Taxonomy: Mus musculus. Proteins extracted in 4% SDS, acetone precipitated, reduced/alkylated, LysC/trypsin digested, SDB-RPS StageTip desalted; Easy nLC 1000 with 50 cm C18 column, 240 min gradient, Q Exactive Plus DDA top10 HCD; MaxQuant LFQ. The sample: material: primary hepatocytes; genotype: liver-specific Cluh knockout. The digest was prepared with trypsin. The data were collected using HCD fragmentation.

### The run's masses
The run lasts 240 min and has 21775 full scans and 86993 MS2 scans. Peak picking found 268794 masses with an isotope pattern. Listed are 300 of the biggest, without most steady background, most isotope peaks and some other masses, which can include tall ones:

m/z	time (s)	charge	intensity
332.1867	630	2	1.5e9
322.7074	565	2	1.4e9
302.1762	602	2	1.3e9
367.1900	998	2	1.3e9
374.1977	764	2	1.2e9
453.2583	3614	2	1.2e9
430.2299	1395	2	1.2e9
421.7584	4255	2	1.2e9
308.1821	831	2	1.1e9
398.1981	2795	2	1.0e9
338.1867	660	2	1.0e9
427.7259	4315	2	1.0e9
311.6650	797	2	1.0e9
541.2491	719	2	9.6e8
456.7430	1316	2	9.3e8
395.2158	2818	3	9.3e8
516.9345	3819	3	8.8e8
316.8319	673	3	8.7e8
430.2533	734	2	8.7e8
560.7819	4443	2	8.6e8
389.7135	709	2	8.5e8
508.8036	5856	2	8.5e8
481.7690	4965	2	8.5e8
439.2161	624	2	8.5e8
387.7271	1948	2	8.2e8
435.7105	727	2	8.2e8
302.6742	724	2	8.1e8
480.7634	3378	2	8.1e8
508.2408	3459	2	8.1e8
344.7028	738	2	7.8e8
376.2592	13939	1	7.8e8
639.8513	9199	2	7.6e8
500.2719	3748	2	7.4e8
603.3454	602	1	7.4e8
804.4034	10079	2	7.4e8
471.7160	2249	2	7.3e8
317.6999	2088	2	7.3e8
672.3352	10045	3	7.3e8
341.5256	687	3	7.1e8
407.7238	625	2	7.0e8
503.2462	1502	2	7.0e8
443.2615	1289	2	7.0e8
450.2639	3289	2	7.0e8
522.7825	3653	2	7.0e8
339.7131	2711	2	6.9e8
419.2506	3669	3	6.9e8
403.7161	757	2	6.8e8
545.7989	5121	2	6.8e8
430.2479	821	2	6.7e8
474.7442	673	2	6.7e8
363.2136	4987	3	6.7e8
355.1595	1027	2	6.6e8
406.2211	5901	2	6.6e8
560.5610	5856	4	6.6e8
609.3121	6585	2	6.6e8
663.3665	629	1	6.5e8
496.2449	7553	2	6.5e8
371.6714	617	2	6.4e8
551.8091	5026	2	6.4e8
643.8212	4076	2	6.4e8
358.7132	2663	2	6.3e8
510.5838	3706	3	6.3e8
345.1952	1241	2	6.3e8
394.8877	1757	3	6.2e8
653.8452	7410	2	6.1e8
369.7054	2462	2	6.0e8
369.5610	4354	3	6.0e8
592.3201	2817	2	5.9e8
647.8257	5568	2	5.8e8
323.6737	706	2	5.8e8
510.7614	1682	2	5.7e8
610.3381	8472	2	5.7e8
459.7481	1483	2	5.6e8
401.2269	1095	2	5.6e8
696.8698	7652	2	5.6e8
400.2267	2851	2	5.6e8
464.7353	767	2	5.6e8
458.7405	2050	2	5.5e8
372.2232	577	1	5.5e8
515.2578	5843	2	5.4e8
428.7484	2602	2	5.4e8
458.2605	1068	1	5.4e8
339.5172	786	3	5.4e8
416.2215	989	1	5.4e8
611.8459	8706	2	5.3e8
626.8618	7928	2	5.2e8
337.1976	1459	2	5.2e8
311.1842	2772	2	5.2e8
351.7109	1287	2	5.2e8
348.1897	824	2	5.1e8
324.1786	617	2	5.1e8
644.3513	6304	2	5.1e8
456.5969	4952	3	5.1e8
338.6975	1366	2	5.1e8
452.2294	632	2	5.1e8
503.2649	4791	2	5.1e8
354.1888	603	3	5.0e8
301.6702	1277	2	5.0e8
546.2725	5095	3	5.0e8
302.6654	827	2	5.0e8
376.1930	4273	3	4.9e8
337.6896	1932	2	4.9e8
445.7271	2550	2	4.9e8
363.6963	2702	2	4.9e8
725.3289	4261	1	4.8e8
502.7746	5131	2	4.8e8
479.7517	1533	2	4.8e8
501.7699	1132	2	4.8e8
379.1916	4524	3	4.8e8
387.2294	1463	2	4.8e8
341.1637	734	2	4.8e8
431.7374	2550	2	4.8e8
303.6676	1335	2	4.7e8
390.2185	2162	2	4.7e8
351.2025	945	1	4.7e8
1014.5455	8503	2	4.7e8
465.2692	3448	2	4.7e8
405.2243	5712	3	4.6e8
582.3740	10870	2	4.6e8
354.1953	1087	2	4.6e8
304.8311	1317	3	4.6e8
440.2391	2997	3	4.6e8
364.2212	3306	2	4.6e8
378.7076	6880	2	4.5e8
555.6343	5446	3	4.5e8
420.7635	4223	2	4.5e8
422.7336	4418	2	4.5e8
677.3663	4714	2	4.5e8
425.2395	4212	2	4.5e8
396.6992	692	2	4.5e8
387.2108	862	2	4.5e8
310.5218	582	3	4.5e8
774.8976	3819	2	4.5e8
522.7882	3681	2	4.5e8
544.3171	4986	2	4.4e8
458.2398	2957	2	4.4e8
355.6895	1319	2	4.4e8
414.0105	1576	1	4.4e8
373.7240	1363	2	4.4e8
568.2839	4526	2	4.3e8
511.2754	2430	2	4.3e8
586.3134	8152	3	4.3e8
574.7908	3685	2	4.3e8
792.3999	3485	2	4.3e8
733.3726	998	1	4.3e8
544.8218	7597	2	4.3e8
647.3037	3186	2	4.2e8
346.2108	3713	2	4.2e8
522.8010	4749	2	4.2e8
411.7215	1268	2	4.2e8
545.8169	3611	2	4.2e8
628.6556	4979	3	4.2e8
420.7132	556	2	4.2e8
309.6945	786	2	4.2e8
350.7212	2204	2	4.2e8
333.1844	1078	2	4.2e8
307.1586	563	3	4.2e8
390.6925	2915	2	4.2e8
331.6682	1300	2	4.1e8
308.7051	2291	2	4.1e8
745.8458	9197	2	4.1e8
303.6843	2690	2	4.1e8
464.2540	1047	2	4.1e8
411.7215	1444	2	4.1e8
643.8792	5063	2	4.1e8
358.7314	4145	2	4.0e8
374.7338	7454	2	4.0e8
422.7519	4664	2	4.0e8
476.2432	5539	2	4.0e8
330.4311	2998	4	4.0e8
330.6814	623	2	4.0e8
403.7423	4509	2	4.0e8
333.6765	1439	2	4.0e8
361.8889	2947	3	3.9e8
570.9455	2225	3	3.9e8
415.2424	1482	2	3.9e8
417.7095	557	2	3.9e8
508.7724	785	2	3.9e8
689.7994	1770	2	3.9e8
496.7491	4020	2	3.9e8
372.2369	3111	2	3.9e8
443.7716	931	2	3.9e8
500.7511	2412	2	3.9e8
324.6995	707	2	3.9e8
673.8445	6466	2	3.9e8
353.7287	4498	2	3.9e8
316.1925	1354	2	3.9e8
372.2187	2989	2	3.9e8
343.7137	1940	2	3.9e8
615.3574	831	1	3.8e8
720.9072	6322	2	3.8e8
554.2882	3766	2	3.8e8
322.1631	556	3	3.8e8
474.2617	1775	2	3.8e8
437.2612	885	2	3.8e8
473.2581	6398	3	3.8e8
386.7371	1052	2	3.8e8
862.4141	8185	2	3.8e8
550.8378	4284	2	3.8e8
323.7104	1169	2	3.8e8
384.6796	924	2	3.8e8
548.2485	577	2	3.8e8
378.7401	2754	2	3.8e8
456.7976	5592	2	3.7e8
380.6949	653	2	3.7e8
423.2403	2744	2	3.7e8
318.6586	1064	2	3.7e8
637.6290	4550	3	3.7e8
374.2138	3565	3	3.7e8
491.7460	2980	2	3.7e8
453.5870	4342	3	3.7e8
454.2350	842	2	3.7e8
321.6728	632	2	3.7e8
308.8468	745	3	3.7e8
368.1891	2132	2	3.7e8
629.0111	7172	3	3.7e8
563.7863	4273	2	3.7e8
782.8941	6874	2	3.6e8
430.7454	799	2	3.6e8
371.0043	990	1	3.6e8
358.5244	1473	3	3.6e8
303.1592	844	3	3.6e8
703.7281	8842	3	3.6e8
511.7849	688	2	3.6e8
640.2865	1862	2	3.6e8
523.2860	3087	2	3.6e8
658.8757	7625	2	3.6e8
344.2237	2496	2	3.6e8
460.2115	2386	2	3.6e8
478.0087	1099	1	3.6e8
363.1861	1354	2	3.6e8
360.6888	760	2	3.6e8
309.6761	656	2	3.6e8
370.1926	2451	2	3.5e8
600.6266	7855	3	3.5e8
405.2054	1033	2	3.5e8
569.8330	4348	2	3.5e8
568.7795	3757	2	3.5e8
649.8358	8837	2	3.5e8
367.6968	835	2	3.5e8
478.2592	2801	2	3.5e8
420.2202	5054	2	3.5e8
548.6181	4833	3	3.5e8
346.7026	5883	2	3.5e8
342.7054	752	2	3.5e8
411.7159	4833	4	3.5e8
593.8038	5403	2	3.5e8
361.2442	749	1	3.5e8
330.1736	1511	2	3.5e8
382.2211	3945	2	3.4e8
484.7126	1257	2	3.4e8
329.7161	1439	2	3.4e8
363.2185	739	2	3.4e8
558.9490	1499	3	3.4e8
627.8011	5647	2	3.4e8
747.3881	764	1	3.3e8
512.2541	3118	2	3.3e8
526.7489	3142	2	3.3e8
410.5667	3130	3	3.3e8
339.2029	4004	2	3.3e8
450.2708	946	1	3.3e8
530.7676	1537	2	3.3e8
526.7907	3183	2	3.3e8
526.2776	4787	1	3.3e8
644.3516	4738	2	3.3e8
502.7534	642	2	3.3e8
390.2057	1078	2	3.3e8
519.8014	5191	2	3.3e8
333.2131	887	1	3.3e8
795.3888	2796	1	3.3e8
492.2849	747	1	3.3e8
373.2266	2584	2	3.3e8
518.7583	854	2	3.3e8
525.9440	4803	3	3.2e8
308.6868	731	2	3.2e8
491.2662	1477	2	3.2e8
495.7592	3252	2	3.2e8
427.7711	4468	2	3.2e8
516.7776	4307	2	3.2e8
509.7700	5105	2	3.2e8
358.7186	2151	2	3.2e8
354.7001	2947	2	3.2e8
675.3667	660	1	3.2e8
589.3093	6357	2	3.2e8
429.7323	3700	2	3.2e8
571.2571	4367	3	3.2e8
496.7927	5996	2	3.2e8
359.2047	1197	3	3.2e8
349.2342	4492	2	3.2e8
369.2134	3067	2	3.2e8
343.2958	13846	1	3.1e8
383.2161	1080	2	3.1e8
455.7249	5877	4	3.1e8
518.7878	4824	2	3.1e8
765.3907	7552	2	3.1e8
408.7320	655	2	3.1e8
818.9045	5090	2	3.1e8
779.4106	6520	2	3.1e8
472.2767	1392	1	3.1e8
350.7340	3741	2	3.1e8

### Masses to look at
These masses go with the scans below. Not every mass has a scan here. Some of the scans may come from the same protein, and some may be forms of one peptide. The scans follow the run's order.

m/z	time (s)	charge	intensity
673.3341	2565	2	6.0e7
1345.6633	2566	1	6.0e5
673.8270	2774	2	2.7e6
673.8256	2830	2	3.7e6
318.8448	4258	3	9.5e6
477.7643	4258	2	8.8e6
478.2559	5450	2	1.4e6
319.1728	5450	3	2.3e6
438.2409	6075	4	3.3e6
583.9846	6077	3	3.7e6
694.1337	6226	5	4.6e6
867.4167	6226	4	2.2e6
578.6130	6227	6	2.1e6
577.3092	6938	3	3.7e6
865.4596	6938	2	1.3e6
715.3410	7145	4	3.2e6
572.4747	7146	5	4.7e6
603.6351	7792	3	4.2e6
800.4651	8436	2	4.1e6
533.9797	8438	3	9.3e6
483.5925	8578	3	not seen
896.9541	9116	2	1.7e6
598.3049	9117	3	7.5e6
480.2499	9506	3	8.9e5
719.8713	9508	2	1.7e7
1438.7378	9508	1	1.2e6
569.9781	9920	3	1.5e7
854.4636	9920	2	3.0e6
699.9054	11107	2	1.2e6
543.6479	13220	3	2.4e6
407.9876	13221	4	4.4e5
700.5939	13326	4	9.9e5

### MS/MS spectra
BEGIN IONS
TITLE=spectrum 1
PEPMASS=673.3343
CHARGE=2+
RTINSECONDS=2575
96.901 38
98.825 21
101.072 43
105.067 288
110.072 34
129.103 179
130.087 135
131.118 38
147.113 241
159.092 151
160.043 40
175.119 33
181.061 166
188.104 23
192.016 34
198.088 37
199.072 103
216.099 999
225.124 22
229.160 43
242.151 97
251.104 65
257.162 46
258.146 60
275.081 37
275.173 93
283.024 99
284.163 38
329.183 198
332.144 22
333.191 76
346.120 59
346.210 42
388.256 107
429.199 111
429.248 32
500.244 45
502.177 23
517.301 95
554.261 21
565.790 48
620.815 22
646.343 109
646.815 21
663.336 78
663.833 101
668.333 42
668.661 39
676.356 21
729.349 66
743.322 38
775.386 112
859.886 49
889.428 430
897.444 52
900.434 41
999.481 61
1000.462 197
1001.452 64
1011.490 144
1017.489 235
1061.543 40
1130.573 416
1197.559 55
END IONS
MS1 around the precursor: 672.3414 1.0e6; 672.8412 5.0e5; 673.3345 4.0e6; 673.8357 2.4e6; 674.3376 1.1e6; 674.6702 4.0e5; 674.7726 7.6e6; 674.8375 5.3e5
Ion assignments: 147.113 y1 | 275.173 y2 | 388.256 y3 | 517.301 y4 | 646.343 y5 | 775.386 y6 | 889.428 y7 | 1017.489 y8 | 1130.573 y9 | 565.790 y9^2+ | 216.099 b2 | 329.183 b3 | 129.103 y1-H2O | 130.087 y1-NH3 | 257.162 y2-H2O | 258.146 y2-NH3 | 999.481 y8-H2O | 1000.462 y8-NH3 | 500.244 y8-H2O^2+ | 620.815 y10-H2O^2+ | 198.088 b2-H2O | 199.072 b2-NH3 | 554.261 b5-NH3 | 188.104 a2 | 242.151 internal QL | 502.177 internal NEEE | 101.072 imm(Q)
Peptide matches: {"SQLQNEEELQK": "very high, 99%"}

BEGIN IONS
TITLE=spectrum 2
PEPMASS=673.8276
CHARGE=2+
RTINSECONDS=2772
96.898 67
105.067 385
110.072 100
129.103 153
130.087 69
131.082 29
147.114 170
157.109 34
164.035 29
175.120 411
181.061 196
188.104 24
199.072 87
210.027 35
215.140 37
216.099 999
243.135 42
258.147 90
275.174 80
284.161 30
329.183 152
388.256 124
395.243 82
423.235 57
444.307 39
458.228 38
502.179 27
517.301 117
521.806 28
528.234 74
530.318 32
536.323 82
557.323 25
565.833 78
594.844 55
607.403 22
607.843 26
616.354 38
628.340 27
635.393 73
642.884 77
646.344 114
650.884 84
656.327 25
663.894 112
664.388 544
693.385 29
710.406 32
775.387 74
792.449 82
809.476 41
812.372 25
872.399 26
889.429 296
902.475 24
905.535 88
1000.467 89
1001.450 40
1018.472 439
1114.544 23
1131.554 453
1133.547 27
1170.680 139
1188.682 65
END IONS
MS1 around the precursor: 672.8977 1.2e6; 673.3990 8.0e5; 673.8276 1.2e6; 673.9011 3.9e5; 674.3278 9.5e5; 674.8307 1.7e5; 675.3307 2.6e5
Relative to scan 1, this peptide measures about 0.99 Da heavier. The peaks in common include that scan's b3, y1, y2, y3, y4, y5, y6 and y7. Shifted by that mass: that scan's y8 to 1018.472, y9 to 1131.554.
Ion assignments: 147.114 y1 | 275.174 y2 | 388.256 y3 | 517.301 y4 | 646.344 y5 | 775.387 y6 | 889.429 y7 | 1018.472 y8 | 1131.554 y9 | 216.099 b2 | 329.183 b3 | 458.228 b4 | 129.103 y1-H2O | 130.087 y1-NH3 | 258.147 y2-NH3 | 628.340 y5-H2O | 872.399 y7-NH3 | 1000.467 y8-H2O | 1001.450 y8-NH3 | 199.072 b2-NH3 | 188.104 a2 | 215.140 internal LQ(+0.98)-CO | 243.135 internal LQ(+0.98) | 502.179 internal Q(+0.98)NEE
Peptide matches: {"SQLQ(+0.98)NEEELQK": "very high, 99%"}

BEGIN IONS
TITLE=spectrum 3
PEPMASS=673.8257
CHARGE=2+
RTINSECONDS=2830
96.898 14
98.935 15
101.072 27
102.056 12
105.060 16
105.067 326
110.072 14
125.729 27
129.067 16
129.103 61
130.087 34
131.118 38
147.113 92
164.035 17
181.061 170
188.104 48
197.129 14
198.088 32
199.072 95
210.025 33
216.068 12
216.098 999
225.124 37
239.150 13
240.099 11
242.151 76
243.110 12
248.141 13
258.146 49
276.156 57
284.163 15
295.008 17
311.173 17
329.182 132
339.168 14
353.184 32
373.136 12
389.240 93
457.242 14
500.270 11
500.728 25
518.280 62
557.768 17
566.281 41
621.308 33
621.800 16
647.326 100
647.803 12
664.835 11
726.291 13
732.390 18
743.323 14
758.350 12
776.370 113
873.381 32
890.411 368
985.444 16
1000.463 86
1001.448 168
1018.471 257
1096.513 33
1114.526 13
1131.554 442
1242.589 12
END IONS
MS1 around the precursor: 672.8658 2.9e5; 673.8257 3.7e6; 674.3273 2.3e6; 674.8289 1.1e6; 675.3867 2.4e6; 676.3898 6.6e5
Same precursor as scan 2. A modification may sit on another residue here, which would move the fragments between the two sites. The peaks in common include scan 2's b2, b3, y1, y8 and y9.
Ion assignments: 147.113 y1 | 276.156 y2 | 389.240 y3 | 518.280 y4 | 647.326 y5 | 776.370 y6 | 890.411 y7 | 1018.471 y8 | 1131.554 y9 | 566.281 y9^2+ | 216.098 b2 | 329.182 b3 | 457.242 b4 | 129.103 y1-H2O | 130.087 y1-NH3 | 258.146 y2-H2O | 500.270 y4-H2O | 873.381 y7-NH3 | 1000.463 y8-H2O | 1001.448 y8-NH3 | 500.728 y8-H2O^2+ | 1114.526 y9-NH3 | 557.768 y9-NH3^2+ | 1242.589 y10-NH3 | 621.308 y10-H2O^2+ | 621.800 y10-NH3^2+ | 198.088 b2-H2O | 199.072 b2-NH3 | 311.173 b3-H2O | 188.104 a2 | 242.151 internal QL | 243.110 internal QN | 373.136 internal NEE | 101.072 imm(Q) | 102.056 imm(E)
Peptide matches: {"SQLQNEEELQ(+0.98)K": "very high, 99%"}

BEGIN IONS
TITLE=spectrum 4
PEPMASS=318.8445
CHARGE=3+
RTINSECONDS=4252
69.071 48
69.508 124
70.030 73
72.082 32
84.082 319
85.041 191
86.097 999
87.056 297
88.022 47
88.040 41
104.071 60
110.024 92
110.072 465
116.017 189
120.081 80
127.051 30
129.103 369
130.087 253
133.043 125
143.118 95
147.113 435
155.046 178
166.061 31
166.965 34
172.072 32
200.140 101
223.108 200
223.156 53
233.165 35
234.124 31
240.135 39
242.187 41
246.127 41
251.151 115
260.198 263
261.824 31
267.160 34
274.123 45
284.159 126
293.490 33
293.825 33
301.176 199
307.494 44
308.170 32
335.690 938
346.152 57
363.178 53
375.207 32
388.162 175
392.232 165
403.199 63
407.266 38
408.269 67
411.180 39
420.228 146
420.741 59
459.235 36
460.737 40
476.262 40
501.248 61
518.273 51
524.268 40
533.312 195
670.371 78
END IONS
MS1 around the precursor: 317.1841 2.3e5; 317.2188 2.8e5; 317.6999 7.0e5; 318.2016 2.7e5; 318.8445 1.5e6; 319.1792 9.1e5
Ion assignments: 147.113 y1 | 260.198 y2 | 420.228 y3 | 533.312 y4 | 267.160 y4^2+ | 670.371 y5 | 335.690 y5^2+ | 392.232 y6^2+ | 261.824 y6^3+ | 420.741 y7^2+ | 172.072 b2 | 129.103 y1-H2O | 130.087 y1-NH3 | 242.187 y2-H2O | 403.199 y3-NH3 | 155.046 b2-NH3 | 518.273 b5-NH3 | 87.056 a1 | 223.156 internal IH-CO | 246.127 internal LC(+57.02)-CO | 251.151 internal IH | 274.123 internal LC(+57.02) | 308.170 internal GIH | 411.180 internal HLC(+57.02) | 524.268 internal IHLC(+57.02) | 84.082 imm(K-NH3) | 86.097 imm(L/I) | 110.072 imm(H) | 133.043 imm(C(cam))
Peptide matches: {"NGIHLC(+57.02)LK": "very high, 99%"}

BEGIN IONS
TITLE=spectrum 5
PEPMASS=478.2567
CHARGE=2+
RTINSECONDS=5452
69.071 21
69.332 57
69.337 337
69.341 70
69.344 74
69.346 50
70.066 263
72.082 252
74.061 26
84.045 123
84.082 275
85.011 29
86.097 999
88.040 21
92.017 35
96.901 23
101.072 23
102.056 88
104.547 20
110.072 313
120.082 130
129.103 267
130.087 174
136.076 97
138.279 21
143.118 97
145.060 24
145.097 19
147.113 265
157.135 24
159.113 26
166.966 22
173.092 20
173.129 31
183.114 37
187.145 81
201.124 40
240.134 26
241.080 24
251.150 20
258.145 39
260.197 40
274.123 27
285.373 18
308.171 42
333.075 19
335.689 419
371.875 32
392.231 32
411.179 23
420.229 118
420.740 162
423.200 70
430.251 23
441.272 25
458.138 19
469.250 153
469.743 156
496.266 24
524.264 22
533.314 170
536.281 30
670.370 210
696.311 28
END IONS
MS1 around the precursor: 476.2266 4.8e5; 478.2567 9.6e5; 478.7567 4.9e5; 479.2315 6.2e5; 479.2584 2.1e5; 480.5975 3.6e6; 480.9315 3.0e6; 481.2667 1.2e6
Compared with scan 4, the neutral mass is about 0.99 Da heavier. Shared peaks include scan 4's y1, y2, y3, y4, y5, y5^2+, y6^2+ and y7^2+.
Ion assignments: 147.113 y1 | 260.197 y2 | 420.229 y3 | 533.314 y4 | 670.370 y5 | 335.689 y5^2+ | 392.231 y6^2+ | 420.740 y7^2+ | 423.200 b4 | 536.281 b5 | 696.311 b6 | 129.103 y1-H2O | 130.087 y1-NH3 | 88.040 a1 | 145.060 a2 | 258.145 a3 | 469.250 parent-H2O^2+ | 469.743 parent-NH3^2+ | 251.150 internal IH | 274.123 internal LC(+57.02) | 308.171 internal GIH | 411.179 internal HLC(+57.02) | 524.264 internal IHLC(+57.02) | 84.082 imm(K-NH3) | 86.097 imm(L/I) | 110.072 imm(H)
Peptide matches: {"N(+0.98)GIHLC(+57.02)LK": "very high, 99%"}

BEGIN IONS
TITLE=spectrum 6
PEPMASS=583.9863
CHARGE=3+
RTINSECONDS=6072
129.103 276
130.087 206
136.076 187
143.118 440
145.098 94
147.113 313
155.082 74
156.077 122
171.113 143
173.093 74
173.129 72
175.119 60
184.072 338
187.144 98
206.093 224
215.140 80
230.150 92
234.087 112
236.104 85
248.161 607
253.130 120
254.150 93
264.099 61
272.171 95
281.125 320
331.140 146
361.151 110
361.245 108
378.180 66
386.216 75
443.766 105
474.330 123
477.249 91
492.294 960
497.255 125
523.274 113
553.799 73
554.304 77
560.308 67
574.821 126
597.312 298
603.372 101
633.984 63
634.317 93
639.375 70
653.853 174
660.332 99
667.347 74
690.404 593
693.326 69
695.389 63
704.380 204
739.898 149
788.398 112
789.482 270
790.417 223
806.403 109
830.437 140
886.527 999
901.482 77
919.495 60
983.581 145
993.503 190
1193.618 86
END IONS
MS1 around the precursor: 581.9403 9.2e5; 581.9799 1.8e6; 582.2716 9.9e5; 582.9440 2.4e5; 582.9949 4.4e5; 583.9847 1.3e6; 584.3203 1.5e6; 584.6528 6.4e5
Ion assignments: 175.119 y1 | 272.171 y2 | 386.216 y3 | 523.274 y4 | 660.332 y5 | 830.437 y7 | 993.503 y8 | 497.255 y8^2+ | 553.799 y9^2+ | 1193.618 y10 | 597.312 y10^2+ | 653.853 y11^2+ | 704.380 y12^2+ | 790.417 y14^2+ | 171.113 b2 | 739.898 b14^2+ | 254.150 b3-H2O | 143.118 a2 | 136.076 imm(Y) | 554.304 y9^2+ M+1
Peptide matches: {"GITATISIYGLHHNPR": "very high, 99%"}

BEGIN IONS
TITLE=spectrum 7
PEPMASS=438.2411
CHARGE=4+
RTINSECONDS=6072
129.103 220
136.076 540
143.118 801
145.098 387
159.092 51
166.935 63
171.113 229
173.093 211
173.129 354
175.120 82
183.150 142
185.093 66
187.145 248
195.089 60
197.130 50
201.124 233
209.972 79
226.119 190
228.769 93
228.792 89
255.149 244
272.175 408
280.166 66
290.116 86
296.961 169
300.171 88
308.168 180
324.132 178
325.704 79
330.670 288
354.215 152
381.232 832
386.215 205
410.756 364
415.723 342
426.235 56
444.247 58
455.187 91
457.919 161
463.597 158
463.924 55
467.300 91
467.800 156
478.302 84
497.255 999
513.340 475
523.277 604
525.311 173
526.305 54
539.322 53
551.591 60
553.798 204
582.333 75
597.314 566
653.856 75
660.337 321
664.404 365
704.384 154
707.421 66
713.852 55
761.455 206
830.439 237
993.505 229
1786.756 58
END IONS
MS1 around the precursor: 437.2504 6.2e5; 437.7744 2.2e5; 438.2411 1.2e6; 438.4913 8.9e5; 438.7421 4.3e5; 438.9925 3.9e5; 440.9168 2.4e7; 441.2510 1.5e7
Same neutral mass as scan 6, in a different charge state and at about the same time. The peaks in common include scan 6's y5, y7, y8, y8^2+, y9^2+, y10^2+, y11^2+ and y12^2+.
Ion assignments: 175.120 y1 | 272.175 y2 | 386.215 y3 | 523.277 y4 | 660.337 y5 | 330.670 y5^2+ | 830.439 y7 | 415.723 y7^2+ | 993.505 y8 | 497.255 y8^2+ | 553.798 y9^2+ | 597.314 y10^2+ | 653.856 y11^2+ | 704.384 y12^2+ | 171.113 b2 | 444.247 b5 | 255.149 y2-NH3 | 426.235 b5-H2O | 539.322 b6-H2O | 143.118 a2 | 145.098 internal TA-CO | 173.093 internal TA | 173.129 internal IS-CO | 201.124 internal IS | 136.076 imm(Y)
Peptide matches: {"GITATISIYGLHHNPR": "very high, 99%"}

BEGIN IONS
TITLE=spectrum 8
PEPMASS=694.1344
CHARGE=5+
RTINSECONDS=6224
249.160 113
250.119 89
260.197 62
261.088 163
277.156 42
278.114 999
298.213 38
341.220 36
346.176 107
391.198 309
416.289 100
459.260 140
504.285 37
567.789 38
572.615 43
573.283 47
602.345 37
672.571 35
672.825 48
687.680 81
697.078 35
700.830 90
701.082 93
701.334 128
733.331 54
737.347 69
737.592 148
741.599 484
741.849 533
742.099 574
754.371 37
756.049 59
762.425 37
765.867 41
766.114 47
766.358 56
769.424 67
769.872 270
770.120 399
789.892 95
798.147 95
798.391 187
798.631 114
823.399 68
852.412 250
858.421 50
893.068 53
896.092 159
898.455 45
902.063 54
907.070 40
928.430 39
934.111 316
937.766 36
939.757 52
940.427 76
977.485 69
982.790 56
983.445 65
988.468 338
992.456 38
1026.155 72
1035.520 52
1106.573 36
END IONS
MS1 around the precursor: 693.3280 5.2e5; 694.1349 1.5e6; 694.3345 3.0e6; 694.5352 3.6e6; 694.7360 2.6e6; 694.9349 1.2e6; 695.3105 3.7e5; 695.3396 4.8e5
Ion assignments: 260.197 y2 | 416.289 y4 | 769.424 y7 | 898.455 y8 | 1035.520 y9 | 1106.573 y10 | 754.371 y13^2+ | 789.892 y14^2+ | 858.421 y15^2+ | 572.615 y15^3+ | 756.049 y20^3+ | 823.399 y22^3+ | 852.412 y23^3+ | 896.092 y24^3+ | 934.111 y25^3+ | 988.468 y26^3+ | 1026.155 y27^3+ | 278.114 b2 | 391.198 b3 | 504.285 b4 | 261.088 b2-NH3 | 250.119 a2 | 249.160 internal IY-CO | 277.156 internal IY | 341.220 internal NII
Peptide matches: {"YNIIYNMSSDGRLSHHAC(+57.02)QIAHEHTDGVIK": "very high, 99%"}

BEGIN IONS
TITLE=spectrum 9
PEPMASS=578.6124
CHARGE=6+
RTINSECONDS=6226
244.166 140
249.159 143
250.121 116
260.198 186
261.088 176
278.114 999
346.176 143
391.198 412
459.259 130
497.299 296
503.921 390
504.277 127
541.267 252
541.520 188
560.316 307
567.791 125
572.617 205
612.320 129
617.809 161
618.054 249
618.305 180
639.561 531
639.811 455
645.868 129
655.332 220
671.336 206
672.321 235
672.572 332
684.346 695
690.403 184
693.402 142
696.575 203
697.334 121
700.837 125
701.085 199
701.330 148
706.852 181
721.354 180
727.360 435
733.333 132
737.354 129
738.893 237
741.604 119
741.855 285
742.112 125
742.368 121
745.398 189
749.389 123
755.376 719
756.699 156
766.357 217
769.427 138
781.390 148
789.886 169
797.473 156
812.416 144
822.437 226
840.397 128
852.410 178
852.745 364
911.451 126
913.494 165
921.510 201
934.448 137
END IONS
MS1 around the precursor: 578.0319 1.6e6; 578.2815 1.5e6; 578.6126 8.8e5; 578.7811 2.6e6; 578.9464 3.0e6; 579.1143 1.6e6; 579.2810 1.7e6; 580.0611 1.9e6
Same neutral mass as scan 8, in a different charge state and at about the same time. Shared peaks include scan 8's b2, b3, b4, y2, y7, y14^2+, y15^3+ and y23^3+.
Ion assignments: 260.198 y2 | 769.427 y7 | 789.886 y14^2+ | 572.617 y15^3+ | 618.305 y16^3+ | 852.410 y23^3+ | 278.114 b2 | 391.198 b3 | 504.277 b4 | 781.390 b6 | 261.088 b2-NH3 | 755.376 b13-H2O^2+ | 250.121 a2 | 852.745 y23^3+ M+1
Peptide matches: {"YNIIYNMSSDGRLSHHAC(+57.02)QIAHEHTDGVIK": "high, 90%"}

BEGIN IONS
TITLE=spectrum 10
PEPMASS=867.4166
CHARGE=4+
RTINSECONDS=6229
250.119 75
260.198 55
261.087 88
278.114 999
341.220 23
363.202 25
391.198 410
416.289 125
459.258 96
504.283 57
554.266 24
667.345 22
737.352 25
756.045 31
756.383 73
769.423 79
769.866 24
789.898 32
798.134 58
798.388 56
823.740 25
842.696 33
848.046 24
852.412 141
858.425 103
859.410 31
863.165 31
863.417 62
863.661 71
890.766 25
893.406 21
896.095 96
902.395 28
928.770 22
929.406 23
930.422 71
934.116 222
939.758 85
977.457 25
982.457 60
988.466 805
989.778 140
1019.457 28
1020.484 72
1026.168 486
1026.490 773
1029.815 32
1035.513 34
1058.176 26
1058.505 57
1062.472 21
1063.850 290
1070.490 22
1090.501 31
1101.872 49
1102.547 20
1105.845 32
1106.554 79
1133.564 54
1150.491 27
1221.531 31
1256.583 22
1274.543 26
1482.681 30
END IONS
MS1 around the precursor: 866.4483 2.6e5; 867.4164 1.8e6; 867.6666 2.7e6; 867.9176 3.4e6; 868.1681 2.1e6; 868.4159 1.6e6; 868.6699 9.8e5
Same neutral mass as scan 8, in a different charge state and at about the same time. Shared peaks include scan 8's y14^2+, y15^2+, y20^3+, y23^3+, y24^3+, y25^3+, y26^3+ and y27^3+.
Ion assignments: 260.198 y2 | 416.289 y4 | 769.423 y7 | 1035.513 y9 | 1106.554 y10 | 789.898 y14^2+ | 858.425 y15^2+ | 1133.564 y20^2+ | 756.045 y20^3+ | 852.412 y23^3+ | 896.095 y24^3+ | 934.116 y25^3+ | 988.466 y26^3+ | 1026.168 y27^3+ | 769.866 y27^4+ | 1063.850 y28^3+ | 1101.872 y29^3+ | 278.114 b2 | 391.198 b3 | 504.283 b4 | 667.345 b5 | 261.087 b2-NH3 | 250.119 a2 | 363.202 a3 | 863.165 parent-NH3^4+ | 341.220 internal NII | 756.383 y20^3+ M+1 | 863.417 parent-NH3^4+ M+1 | 863.661 parent-NH3^4+ M+2
Peptide matches: {"YNIIYNMSSDGRLSHHAC(+57.02)QIAHEHTDGVIK": "very high, 99%"}

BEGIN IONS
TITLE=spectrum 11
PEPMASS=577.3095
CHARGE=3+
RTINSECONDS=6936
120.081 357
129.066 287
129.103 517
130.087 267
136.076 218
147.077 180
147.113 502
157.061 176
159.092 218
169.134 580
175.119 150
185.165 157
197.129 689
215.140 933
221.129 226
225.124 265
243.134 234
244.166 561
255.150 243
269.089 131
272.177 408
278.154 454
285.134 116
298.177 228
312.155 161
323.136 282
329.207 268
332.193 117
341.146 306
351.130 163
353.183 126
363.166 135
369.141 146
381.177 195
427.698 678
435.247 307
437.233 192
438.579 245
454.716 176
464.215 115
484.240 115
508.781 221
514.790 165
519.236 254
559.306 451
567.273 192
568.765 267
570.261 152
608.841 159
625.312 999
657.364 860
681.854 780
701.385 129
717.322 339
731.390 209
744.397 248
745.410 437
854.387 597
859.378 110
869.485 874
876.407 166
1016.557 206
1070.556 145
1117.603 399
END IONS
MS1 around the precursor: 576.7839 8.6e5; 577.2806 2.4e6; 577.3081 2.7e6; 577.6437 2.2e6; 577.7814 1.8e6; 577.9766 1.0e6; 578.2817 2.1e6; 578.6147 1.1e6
Ion assignments: 147.113 y1 | 244.166 y2 | 329.207 y6^2+ | 869.485 y8 | 435.247 y8^2+ | 1016.557 y9 | 508.781 y9^2+ | 1117.603 y10 | 559.306 y10^2+ | 608.841 y11^2+ | 657.364 y12^2+ | 744.397 y14^2+ | 243.134 b2 | 129.103 y1-H2O | 130.087 y1-NH3 | 225.124 b2-H2O | 312.155 b3-H2O | 215.140 a2 | 298.177 internal PVT | 120.081 imm(F)
Peptide matches: {"ELSSPVTFPDGRSIPK": "high, 85%", "ELSSPVTFPDGRSLPK": "very low, 15%"}
Mass alone cannot separate the I and L versions.

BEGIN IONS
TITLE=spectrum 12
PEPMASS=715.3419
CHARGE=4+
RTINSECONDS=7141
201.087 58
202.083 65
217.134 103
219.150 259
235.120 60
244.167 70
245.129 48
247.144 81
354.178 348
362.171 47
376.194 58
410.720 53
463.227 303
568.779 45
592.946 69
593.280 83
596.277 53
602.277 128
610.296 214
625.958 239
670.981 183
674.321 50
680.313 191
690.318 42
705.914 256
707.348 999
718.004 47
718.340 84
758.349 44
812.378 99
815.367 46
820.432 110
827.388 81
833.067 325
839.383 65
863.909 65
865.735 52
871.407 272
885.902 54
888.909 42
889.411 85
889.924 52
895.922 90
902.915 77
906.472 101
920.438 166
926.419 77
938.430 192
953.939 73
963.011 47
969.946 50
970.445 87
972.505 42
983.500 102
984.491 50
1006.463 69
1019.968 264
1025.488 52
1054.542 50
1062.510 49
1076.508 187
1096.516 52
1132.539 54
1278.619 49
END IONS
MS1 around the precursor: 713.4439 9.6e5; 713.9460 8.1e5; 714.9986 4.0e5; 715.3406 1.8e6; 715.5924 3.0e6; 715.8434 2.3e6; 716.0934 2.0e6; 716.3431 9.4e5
Ion assignments: 376.194 y4 | 463.227 y5 | 610.296 y6 | 707.348 y7 | 354.178 y7^2+ | 820.432 y8 | 410.720 y8^2+ | 983.500 y9 | 1054.542 y10 | 1278.619 y12 | 863.909 y16^2+ | 969.946 y18^2+ | 833.067 y23^3+ | 871.407 y24^3+ | 920.438 y25^3+ | 247.144 b2 | 362.171 b3 | 1132.539 b10 | 902.915 b16^2+ | 602.277 b16^3+ | 938.430 b17^2+ | 625.958 b17^3+ | 1019.968 b18^2+ | 680.313 b18^3+ | 1076.508 b19^2+ | 718.004 b19^3+ | 245.129 y2-NH3 | 690.318 y7-NH3 | 219.150 a2 | 202.083 internal SGG | 718.340 b19^3+ M+1 | 970.445 y18^2+ M+1
Peptide matches: {"VFDPSRFAPDSSHHSHAYLPFSGGSR": "very high, 99%"}

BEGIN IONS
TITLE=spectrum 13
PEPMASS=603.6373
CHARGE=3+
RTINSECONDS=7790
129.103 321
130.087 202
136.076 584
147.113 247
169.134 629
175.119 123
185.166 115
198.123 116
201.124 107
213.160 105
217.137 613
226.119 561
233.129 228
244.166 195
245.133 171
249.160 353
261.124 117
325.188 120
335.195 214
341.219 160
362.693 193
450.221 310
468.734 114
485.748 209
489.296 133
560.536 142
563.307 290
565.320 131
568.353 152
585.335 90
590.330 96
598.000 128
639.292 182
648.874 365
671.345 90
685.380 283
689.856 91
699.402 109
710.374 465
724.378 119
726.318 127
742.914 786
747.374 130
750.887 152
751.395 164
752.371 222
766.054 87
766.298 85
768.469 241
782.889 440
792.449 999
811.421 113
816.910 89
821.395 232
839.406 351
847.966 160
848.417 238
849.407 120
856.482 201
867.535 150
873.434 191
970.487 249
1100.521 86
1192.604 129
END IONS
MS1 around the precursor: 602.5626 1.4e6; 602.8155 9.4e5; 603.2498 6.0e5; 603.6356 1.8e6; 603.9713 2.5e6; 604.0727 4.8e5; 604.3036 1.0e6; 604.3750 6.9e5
Ion assignments: 147.113 y1 | 590.330 y4 | 1192.604 y9 | 689.856 y11^2+ | 747.374 y12^2+ | 782.889 y13^2+ | 848.417 y14^2+ | 245.133 b2 | 129.103 y1-H2O | 130.087 y1-NH3 | 750.887 y13-CH4SO^2+ | 839.406 y14-H2O^2+ | 217.137 a2 | 751.395 y13-CH4SO^2+ M+1
Peptide matches: {"IMADSVNIM(+15.99)LDKWEK": "very high, 99%"}

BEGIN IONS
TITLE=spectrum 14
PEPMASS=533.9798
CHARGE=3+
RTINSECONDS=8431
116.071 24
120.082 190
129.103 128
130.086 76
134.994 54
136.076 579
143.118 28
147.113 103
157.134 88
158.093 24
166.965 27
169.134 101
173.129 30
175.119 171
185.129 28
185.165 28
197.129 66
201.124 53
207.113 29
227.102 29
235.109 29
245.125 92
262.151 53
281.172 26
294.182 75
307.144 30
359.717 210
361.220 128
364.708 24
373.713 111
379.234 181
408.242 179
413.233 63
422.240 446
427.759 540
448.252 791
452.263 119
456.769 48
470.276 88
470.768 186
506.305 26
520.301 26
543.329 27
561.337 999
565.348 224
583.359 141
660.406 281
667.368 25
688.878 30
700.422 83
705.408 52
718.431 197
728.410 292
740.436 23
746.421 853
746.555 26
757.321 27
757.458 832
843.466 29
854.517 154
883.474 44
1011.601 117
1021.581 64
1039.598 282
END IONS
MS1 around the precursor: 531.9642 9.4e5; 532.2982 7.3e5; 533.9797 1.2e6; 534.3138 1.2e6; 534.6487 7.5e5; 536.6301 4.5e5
Ion assignments: 175.119 y1 | 262.151 y2 | 361.220 y3 | 448.252 y4 | 561.337 y5 | 281.172 y5^2+ | 660.406 y6 | 757.458 y7 | 379.234 y7^2+ | 854.517 y8 | 427.759 y8^2+ | 700.422 y12^2+ | 470.276 b4 | 583.359 b5 | 746.421 b6 | 373.713 b6^2+ | 422.240 b7^2+ | 470.768 b8^2+ | 1039.598 b9 | 520.301 b9^2+ | 158.093 y1-NH3 | 245.125 y2-NH3 | 543.329 y5-H2O | 740.436 y7-NH3 | 452.263 b4-H2O | 565.348 b5-H2O | 728.410 b6-H2O | 364.708 b6-H2O^2+ | 413.233 b7-H2O^2+ | 1021.581 b9-H2O | 718.431 a6 | 1011.601 a9 | 157.134 internal AL-CO | 169.134 internal PV-CO | 173.129 internal IS-CO | 185.129 internal AL | 197.129 internal PV | 201.124 internal IS | 294.182 internal PPV | 136.076 imm(Y)
Peptide matches: {"EALRLYPPVISVSR": "very high, 99%"}

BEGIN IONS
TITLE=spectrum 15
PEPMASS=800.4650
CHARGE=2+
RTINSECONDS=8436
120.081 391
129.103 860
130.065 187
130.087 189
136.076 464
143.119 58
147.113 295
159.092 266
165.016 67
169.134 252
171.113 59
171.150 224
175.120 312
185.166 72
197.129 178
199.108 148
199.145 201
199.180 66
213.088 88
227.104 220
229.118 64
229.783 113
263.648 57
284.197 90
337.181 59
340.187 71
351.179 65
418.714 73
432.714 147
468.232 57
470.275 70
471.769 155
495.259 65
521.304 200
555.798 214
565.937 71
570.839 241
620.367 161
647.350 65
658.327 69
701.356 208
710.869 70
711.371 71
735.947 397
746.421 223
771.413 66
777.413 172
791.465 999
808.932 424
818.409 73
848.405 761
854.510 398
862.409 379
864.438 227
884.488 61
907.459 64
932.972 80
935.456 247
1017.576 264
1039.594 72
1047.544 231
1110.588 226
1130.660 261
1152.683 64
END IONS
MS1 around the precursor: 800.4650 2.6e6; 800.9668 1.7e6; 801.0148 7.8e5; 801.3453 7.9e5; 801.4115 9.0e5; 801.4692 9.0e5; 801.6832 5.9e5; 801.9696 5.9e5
Same neutral mass as scan 14, at another charge and at about the same time. Shared peaks include scan 14's b4, b6, b9, y1 and y8.
Ion assignments: 175.120 y1 | 854.510 y8 | 1017.576 y9 | 1130.660 y10 | 735.947 y13^2+ | 470.275 b4 | 746.421 b6 | 1039.594 b9 | 1152.683 b10 | 791.465 parent-H2O^2+ | 136.076 imm(Y)
Peptide matches: {"EALRLYPPVISVSR": "very high, 99%"}

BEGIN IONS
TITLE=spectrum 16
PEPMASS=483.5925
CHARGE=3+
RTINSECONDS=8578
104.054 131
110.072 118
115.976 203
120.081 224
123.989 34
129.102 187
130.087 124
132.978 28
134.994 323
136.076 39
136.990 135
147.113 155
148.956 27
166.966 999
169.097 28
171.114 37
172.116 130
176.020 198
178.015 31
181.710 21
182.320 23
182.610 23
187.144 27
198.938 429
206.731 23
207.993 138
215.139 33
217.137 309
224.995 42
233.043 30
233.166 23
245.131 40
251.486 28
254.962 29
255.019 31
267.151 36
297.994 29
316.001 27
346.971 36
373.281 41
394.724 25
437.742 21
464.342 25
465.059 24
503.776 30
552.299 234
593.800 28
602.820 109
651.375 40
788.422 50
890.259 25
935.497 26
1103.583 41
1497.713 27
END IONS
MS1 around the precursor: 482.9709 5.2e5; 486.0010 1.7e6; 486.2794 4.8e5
Ion assignments: 147.113 y1 | 373.281 y3 | 187.144 y3^2+ | 651.375 y5 | 788.422 y6 | 394.724 y6^2+ | 935.497 y7 | 503.776 y8^2+ | 1103.583 y9 | 552.299 y9^2+ | 602.820 y10^2+ | 245.131 b2 | 129.102 y1-H2O | 130.087 y1-NH3 | 217.137 a2 | 104.054 imm(M) | 110.072 imm(H) | 120.081 imm(F) | 136.076 imm(Y)
Peptide matches: {"MLTPAFHYDILK": "very high, 99%"}

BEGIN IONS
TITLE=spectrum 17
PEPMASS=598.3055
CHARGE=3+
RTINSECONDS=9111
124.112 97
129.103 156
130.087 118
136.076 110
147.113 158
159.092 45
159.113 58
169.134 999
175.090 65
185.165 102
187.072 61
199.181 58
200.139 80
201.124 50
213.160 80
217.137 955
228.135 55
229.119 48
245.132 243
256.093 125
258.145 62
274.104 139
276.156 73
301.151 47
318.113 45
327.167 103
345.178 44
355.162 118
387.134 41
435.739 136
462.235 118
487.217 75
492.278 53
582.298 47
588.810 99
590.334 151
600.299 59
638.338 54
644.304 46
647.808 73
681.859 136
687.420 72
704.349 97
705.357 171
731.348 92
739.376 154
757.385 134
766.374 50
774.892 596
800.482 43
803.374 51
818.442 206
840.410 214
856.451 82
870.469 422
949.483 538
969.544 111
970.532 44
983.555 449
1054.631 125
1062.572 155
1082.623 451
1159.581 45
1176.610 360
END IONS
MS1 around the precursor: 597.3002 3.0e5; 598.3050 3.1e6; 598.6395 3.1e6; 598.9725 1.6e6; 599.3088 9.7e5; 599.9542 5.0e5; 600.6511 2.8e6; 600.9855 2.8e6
Against scan 13, the neutral mass is about 16.00 Da lighter. The peaks in common include scan 13's b2, y1 and y4. Shifted by that mass, divided by the ion's charge: that scan's y9 to 1176.610, y11^2+ to 681.859, y12^2+ to 739.376, y13^2+ to 774.892, y14^2+ to 840.410.
Ion assignments: 147.113 y1 | 276.156 y2 | 462.235 y3 | 590.334 y4 | 705.357 y5 | 818.442 y6 | 949.483 y7 | 1062.572 y8 | 1176.610 y9 | 588.810 y9^2+ | 638.338 y10^2+ | 681.859 y11^2+ | 739.376 y12^2+ | 774.892 y13^2+ | 840.410 y14^2+ | 245.132 b2 | 129.103 y1-H2O | 130.087 y1-NH3 | 258.145 y2-H2O | 1159.581 y9-NH3 | 766.374 y13-NH3^2+ | 217.137 a2 | 187.072 internal AD | 200.139 internal NI-CO | 201.124 internal LD-CO | 228.135 internal NI | 229.119 internal LD | 256.093 internal ADS-H2O | 274.104 internal ADS | 301.151 internal SVN | 318.113 internal MAD | 159.092 imm(W)
Peptide matches: {"IMADSVNIMLDKWEK": "very high, 99%"}

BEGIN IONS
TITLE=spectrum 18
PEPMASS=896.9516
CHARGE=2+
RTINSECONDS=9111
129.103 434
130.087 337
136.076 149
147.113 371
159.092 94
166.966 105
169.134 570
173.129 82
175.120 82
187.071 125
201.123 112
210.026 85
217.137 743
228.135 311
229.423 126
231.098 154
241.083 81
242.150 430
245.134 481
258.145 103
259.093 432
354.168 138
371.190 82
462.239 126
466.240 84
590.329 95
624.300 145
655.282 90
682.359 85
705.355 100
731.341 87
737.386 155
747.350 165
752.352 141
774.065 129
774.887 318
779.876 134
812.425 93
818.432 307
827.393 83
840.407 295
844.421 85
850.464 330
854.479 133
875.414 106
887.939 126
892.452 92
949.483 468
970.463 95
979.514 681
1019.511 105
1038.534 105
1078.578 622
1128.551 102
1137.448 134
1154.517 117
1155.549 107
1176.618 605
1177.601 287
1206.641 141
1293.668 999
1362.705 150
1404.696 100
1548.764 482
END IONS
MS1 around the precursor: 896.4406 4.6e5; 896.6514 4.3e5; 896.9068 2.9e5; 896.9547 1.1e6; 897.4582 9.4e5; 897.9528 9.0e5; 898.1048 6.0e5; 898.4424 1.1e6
The same neutral mass as scan 17, in a different charge state and at about the same time. Recurring here: scan 17's y3, y4, y5, y6, y7, y9, y13^2+ and y14^2+.
Ion assignments: 147.113 y1 | 462.239 y3 | 590.329 y4 | 705.355 y5 | 818.432 y6 | 949.483 y7 | 1176.618 y9 | 1362.705 y11 | 1548.764 y13 | 774.887 y13^2+ | 840.407 y14^2+ | 245.134 b2 | 731.341 b7 | 844.421 b8 | 129.103 y1-H2O | 130.087 y1-NH3 | 258.145 y2-H2O | 466.240 y7-H2O^2+ | 827.393 b8-NH3 | 217.137 a2 | 887.939 parent-H2O^2+ | 159.092 imm(W)
Peptide matches: {"IMADSVNIMLDKWEK": "very high, 99%"}

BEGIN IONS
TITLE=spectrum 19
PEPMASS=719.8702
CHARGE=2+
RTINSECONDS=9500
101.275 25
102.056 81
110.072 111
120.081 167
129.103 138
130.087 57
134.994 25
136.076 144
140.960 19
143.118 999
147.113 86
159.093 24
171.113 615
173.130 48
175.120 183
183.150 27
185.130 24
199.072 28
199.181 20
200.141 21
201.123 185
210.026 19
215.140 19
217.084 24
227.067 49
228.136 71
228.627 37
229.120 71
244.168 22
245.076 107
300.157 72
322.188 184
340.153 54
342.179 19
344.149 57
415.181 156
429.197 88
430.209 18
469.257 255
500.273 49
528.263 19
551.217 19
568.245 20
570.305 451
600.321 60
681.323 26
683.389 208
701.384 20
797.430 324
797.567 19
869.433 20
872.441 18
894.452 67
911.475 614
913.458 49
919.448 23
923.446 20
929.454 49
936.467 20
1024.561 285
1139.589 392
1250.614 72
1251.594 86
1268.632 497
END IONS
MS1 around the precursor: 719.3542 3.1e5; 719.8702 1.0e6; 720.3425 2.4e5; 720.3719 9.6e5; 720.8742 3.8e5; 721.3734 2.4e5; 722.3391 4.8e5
Ion assignments: 175.120 y1 | 322.188 y2 | 469.257 y3 | 570.305 y4 | 683.389 y5 | 797.430 y6 | 911.475 y7 | 1024.561 y8 | 1139.589 y9 | 1268.632 y10 | 171.113 b2 | 300.157 b3 | 415.181 b4 | 528.263 b5 | 869.433 b8 | 894.452 y7-NH3 | 1250.614 y10-H2O | 1251.594 y10-NH3 | 143.118 a2 | 500.273 a5 | 200.141 internal LN-CO | 201.123 internal VE-CO | 215.140 internal LT | 217.084 internal ED-CO | 227.067 internal ED-H2O | 228.136 internal LN | 229.120 internal VE | 245.076 internal ED | 342.179 internal LNN | 102.056 imm(E) | 120.081 imm(F)
Peptide matches: {"AVEDLNNLTFFR": "very high, 99%"}

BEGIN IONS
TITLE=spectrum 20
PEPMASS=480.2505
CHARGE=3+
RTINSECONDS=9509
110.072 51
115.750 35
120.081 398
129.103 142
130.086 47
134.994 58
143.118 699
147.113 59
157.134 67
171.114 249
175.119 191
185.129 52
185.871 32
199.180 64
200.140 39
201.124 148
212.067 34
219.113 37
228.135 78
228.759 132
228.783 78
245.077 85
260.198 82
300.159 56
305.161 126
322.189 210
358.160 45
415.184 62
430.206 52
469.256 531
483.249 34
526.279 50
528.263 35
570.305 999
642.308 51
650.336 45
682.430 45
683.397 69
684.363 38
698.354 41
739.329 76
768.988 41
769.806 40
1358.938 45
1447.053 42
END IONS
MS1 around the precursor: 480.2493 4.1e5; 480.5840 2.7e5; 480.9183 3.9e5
The same neutral mass as scan 19, at another charge and at about the same time. Recurring here: scan 19's b3, b4, b5, y1, y2, y3, y4 and y5.
Ion assignments: 175.119 y1 | 322.189 y2 | 469.256 y3 | 570.305 y4 | 683.397 y5 | 684.363 y11^2+ | 171.114 b2 | 300.159 b3 | 415.184 b4 | 528.263 b5 | 642.308 b6 | 305.161 y2-NH3 | 739.329 b7-NH3 | 143.118 a2 | 200.140 internal LN-CO | 228.135 internal LN | 245.077 internal ED | 358.160 internal EDL | 120.081 imm(F)
Peptide matches: {"AVEDLNNLTFFR": "very high, 99%"}

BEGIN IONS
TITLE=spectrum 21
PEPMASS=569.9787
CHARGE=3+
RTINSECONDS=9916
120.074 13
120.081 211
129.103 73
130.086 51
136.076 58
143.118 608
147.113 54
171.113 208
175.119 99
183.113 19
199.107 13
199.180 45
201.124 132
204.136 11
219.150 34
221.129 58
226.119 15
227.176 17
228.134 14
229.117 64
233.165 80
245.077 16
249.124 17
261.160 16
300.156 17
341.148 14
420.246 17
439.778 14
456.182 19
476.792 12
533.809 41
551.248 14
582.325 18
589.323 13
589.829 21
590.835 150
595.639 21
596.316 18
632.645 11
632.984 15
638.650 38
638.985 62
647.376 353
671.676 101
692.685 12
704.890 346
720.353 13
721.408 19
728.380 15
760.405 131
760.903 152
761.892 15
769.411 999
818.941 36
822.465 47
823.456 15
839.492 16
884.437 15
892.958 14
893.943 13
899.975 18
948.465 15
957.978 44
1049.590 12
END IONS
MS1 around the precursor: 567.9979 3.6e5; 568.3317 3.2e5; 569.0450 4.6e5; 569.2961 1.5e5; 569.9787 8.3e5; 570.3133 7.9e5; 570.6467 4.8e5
Against scan 20, the neutral mass is about 269.18 Da heavier. Shared peaks include scan 20's b2, b3 and y1. Shifted by that mass, divided by the ion's charge: that scan's y4 to 839.492 (y6 here), y11^2+ to 818.941 (y13^2+ here).
Ion assignments: 175.119 y1 | 839.492 y6 | 420.246 y6^2+ | 476.792 y7^2+ | 533.809 y8^2+ | 590.835 y9^2+ | 647.376 y10^2+ | 704.890 y11^2+ | 769.411 y12^2+ | 818.941 y13^2+ | 171.113 b2 | 300.156 b3 | 822.465 y6-NH3 | 1049.590 y8-NH3 | 582.325 y9-NH3^2+ | 760.405 y12-H2O^2+ | 760.903 y12-NH3^2+ | 143.118 a2 | 201.124 internal VE-CO | 221.129 internal TF-CO | 228.134 internal LN | 229.117 internal VE | 245.077 internal ED | 249.124 internal TF | 120.081 imm(F)
Peptide matches: {"AVEDLNNLTFFRLR": "very high, 99%"}

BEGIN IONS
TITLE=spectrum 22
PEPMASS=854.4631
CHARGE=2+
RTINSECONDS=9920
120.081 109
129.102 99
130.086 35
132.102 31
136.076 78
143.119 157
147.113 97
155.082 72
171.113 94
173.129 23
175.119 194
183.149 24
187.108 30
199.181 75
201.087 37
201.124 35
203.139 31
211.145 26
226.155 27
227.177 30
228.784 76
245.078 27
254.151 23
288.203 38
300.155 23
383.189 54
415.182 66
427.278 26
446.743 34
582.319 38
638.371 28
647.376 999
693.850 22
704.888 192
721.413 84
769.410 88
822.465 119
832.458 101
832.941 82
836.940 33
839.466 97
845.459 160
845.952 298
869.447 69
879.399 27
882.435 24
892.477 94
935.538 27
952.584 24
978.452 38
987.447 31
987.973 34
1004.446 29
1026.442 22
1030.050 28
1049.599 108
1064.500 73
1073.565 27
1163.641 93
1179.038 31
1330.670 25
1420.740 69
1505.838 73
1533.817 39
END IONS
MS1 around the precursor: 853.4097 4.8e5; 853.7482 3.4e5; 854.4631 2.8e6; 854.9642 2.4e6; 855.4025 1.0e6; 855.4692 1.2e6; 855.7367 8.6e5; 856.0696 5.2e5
Same neutral mass as scan 21, in a different charge state and at about the same time. Recurring here: that scan's b2, b3, y1, y10^2+, y11^2+ and y12^2+.
Ion assignments: 175.119 y1 | 288.203 y2 | 952.584 y7 | 647.376 y10^2+ | 704.888 y11^2+ | 769.410 y12^2+ | 171.113 b2 | 300.155 b3 | 415.182 b4 | 869.447 b8 | 1420.740 b12 | 1533.817 b13 | 427.278 y3-NH3 | 721.413 y5-NH3 | 822.465 y6-NH3 | 935.538 y7-NH3 | 1049.599 y8-NH3 | 1163.641 y9-NH3 | 582.319 y9-NH3^2+ | 638.371 y10-H2O^2+ | 143.119 a2 | 845.459 parent-H2O^2+ | 845.952 parent-NH3^2+ | 245.078 internal ED | 120.081 imm(F)
Peptide matches: {"AVEDLNNLTFFRLR": "very high, 99%"}

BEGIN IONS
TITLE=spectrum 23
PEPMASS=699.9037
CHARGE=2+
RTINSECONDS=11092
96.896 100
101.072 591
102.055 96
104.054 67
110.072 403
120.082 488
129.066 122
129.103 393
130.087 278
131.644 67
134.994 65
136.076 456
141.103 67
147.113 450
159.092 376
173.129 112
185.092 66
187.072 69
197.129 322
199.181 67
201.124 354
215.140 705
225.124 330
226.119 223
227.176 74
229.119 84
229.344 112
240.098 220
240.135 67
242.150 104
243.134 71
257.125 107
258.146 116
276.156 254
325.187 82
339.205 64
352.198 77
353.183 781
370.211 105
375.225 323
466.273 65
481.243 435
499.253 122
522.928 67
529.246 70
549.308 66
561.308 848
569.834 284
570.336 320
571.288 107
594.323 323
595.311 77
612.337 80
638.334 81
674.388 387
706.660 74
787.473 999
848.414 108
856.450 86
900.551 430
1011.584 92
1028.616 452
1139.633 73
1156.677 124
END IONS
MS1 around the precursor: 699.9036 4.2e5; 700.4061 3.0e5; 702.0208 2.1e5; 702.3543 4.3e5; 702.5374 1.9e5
Ion assignments: 147.113 y1 | 276.156 y2 | 375.225 y3 | 561.308 y4 | 674.388 y5 | 787.473 y6 | 900.551 y7 | 1028.616 y8 | 1156.677 y9 | 243.134 b2 | 499.253 b4 | 612.337 b5 | 129.103 y1-H2O | 130.087 y1-NH3 | 258.146 y2-H2O | 1011.584 y8-NH3 | 569.834 y9-H2O^2+ | 225.124 b2-H2O | 353.183 b3-H2O | 481.243 b4-H2O | 594.323 b5-H2O | 595.311 b5-NH3 | 102.055 a1 | 215.140 a2 | 199.181 internal IL-CO | 201.124 internal VE-CO | 227.176 internal IL | 229.119 internal VE | 242.150 internal LQ | 257.125 internal QQ | 370.211 internal LQQ | 101.072 imm(Q) | 159.092 imm(W) | 570.336 y9-H2O^2+ M+1
Peptide matches: {"ELQQILIWVEK": "very high, 99%"}

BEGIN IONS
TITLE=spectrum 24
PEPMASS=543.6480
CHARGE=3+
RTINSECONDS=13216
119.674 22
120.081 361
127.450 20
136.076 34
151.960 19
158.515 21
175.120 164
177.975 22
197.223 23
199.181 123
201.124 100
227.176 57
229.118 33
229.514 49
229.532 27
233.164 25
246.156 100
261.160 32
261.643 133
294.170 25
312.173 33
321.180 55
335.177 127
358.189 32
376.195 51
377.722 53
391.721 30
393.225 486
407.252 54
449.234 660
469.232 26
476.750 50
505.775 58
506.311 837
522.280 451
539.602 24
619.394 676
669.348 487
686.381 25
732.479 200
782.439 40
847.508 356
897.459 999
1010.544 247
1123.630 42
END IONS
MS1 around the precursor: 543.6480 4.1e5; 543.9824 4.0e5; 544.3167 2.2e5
Ion assignments: 175.120 y1 | 246.156 y2 | 393.225 y3 | 506.311 y4 | 619.394 y5 | 732.479 y6 | 847.508 y7 | 294.170 b2 | 407.252 b3 | 522.280 b4 | 261.643 b4^2+ | 669.348 b5 | 335.177 b5^2+ | 782.439 b6 | 391.721 b6^2+ | 897.459 b7 | 449.234 b7^2+ | 1010.544 b8 | 505.775 b8^2+ | 1123.630 b9 | 376.195 y3-NH3 | 199.181 internal IL-CO | 201.124 internal LD-CO | 227.176 internal IL | 229.118 internal LD | 233.164 internal FL-CO | 261.160 internal FL | 120.081 imm(F)
Peptide matches: {"RHLDFLDILLFAR": "very high, 99%"}

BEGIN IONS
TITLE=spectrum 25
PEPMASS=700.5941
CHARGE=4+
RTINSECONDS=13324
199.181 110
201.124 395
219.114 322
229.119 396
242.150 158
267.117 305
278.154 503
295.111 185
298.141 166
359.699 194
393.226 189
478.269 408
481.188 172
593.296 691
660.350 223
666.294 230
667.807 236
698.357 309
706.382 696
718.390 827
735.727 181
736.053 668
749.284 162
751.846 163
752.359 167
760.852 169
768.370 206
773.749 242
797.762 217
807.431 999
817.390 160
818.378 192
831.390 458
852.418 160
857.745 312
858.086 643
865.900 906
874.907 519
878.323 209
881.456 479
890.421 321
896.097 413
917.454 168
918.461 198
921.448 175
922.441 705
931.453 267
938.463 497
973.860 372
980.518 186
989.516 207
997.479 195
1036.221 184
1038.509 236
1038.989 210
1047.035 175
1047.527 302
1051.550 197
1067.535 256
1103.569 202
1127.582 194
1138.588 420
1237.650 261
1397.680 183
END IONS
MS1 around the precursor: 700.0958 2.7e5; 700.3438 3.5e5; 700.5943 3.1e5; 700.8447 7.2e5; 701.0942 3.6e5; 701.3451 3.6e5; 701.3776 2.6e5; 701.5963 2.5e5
Ion assignments: 278.154 y2 | 478.269 y4 | 593.296 y5 | 706.382 y6 | 807.431 y7 | 938.463 y8 | 1051.550 y9 | 1138.588 y10 | 1237.650 y11 | 1397.680 y12 | 1067.535 y18^2+ | 857.745 y22^3+ | 896.097 y23^3+ | 229.119 b2 | 666.294 b6 | 831.390 b14^2+ | 874.907 b15^2+ | 931.453 b16^2+ | 921.448 y8-NH3 | 865.900 b15-H2O^2+ | 922.441 b16-H2O^2+ | 1038.989 b18-NH3^2+ | 201.124 a2 | 858.086 y22^3+ M+1
Peptide matches: {"LDGQDHPLEIFHC(+57.02)VSLMTLDTVMK": "very high, 99%"}
Likely also present: YFAGNLASGGAAGATSLC(+57.02)FVYPLDFAR [z=4] - 393.226 y3 | 718.390 y6 | 881.456 y7 | 980.518 y8 | 1127.582 y9

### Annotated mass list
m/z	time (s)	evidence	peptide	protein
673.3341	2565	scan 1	SQLQNEEELQK	Cyp4a14
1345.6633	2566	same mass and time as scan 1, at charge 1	SQLQNEEELQK	Cyp4a14
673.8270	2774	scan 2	SQLQ(+0.98)NEEELQK	Cyp4a14
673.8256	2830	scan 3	SQLQNEEELQ(+0.98)K	Cyp4a14
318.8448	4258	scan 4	NGIHLC(+57.02)LK	Cyp4a14
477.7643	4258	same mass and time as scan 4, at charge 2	NGIHLC(+57.02)LK	Cyp4a14
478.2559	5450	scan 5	N(+0.98)GIHLC(+57.02)LK	Cyp4a14
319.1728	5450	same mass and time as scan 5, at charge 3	N(+0.98)GIHLC(+57.02)LK	Cyp4a14
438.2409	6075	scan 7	GITATISIYGLHHNPR	Cyp4a14
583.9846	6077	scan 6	GITATISIYGLHHNPR	Cyp4a14
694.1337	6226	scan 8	YNIIYNMSSDGRLSHHAC(+57.02)QIAHEHTDGVIK	Cyp4a14
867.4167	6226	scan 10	YNIIYNMSSDGRLSHHAC(+57.02)QIAHEHTDGVIK	Cyp4a14
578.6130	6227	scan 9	YNIIYNMSSDGRLSHHAC(+57.02)QIAHEHTDGVIK	Cyp4a14
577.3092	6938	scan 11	ELSSPVTFPDGRSIPK	Cyp4a14 (or a close relative)
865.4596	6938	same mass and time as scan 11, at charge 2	ELSSPVTFPDGRSIPK	Cyp4a14 (or a close relative)
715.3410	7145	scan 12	VFDPSRFAPDSSHHSHAYLPFSGGSR	Cyp4a14
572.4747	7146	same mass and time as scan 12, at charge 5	VFDPSRFAPDSSHHSHAYLPFSGGSR	Cyp4a14
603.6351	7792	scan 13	IMADSVNIM(+15.99)LDKWEK	Cyp4a14
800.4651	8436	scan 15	EALRLYPPVISVSR	Cyp4a14
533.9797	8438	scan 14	EALRLYPPVISVSR	Cyp4a14
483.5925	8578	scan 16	MLTPAFHYDILK	Cyp4a14 (or a close relative)
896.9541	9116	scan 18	IMADSVNIMLDKWEK	Cyp4a14
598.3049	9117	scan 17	IMADSVNIMLDKWEK	Cyp4a14
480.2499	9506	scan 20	AVEDLNNLTFFR	Cyp4a14
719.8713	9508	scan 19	AVEDLNNLTFFR	Cyp4a14
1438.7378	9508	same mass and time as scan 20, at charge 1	AVEDLNNLTFFR	Cyp4a14
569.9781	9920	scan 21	AVEDLNNLTFFRLR	Cyp4a14
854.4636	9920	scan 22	AVEDLNNLTFFRLR	Cyp4a14
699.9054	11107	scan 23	ELQQILIWVEK	Cyp4a14
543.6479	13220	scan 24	RHLDFLDILLFAR	Cyp4a14
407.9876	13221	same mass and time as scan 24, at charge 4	RHLDFLDILLFAR	Cyp4a14
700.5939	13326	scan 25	LDGQDHPLEIFHC(+57.02)VSLMTLDTVMK	Cyp4a14

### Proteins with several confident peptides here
- Scans 1, 2, 3, 4, 5, 6, 7, 8, 9, 10, 11, 12, 13, 14, 15, 16, 17, 18, 19, 20, 21, 22, 23, 24 and 25: 14 peptides of Cytochrome P450 4A14 (Cyp4a14, O35728). These scans cover residues 68-78, 142-153, 158-196, 217-230, 236-265, 269-279, 284-296, 375-420, 427-452 and 497-504 of its 507 residues. 2 of the peptides could also come from a close relative.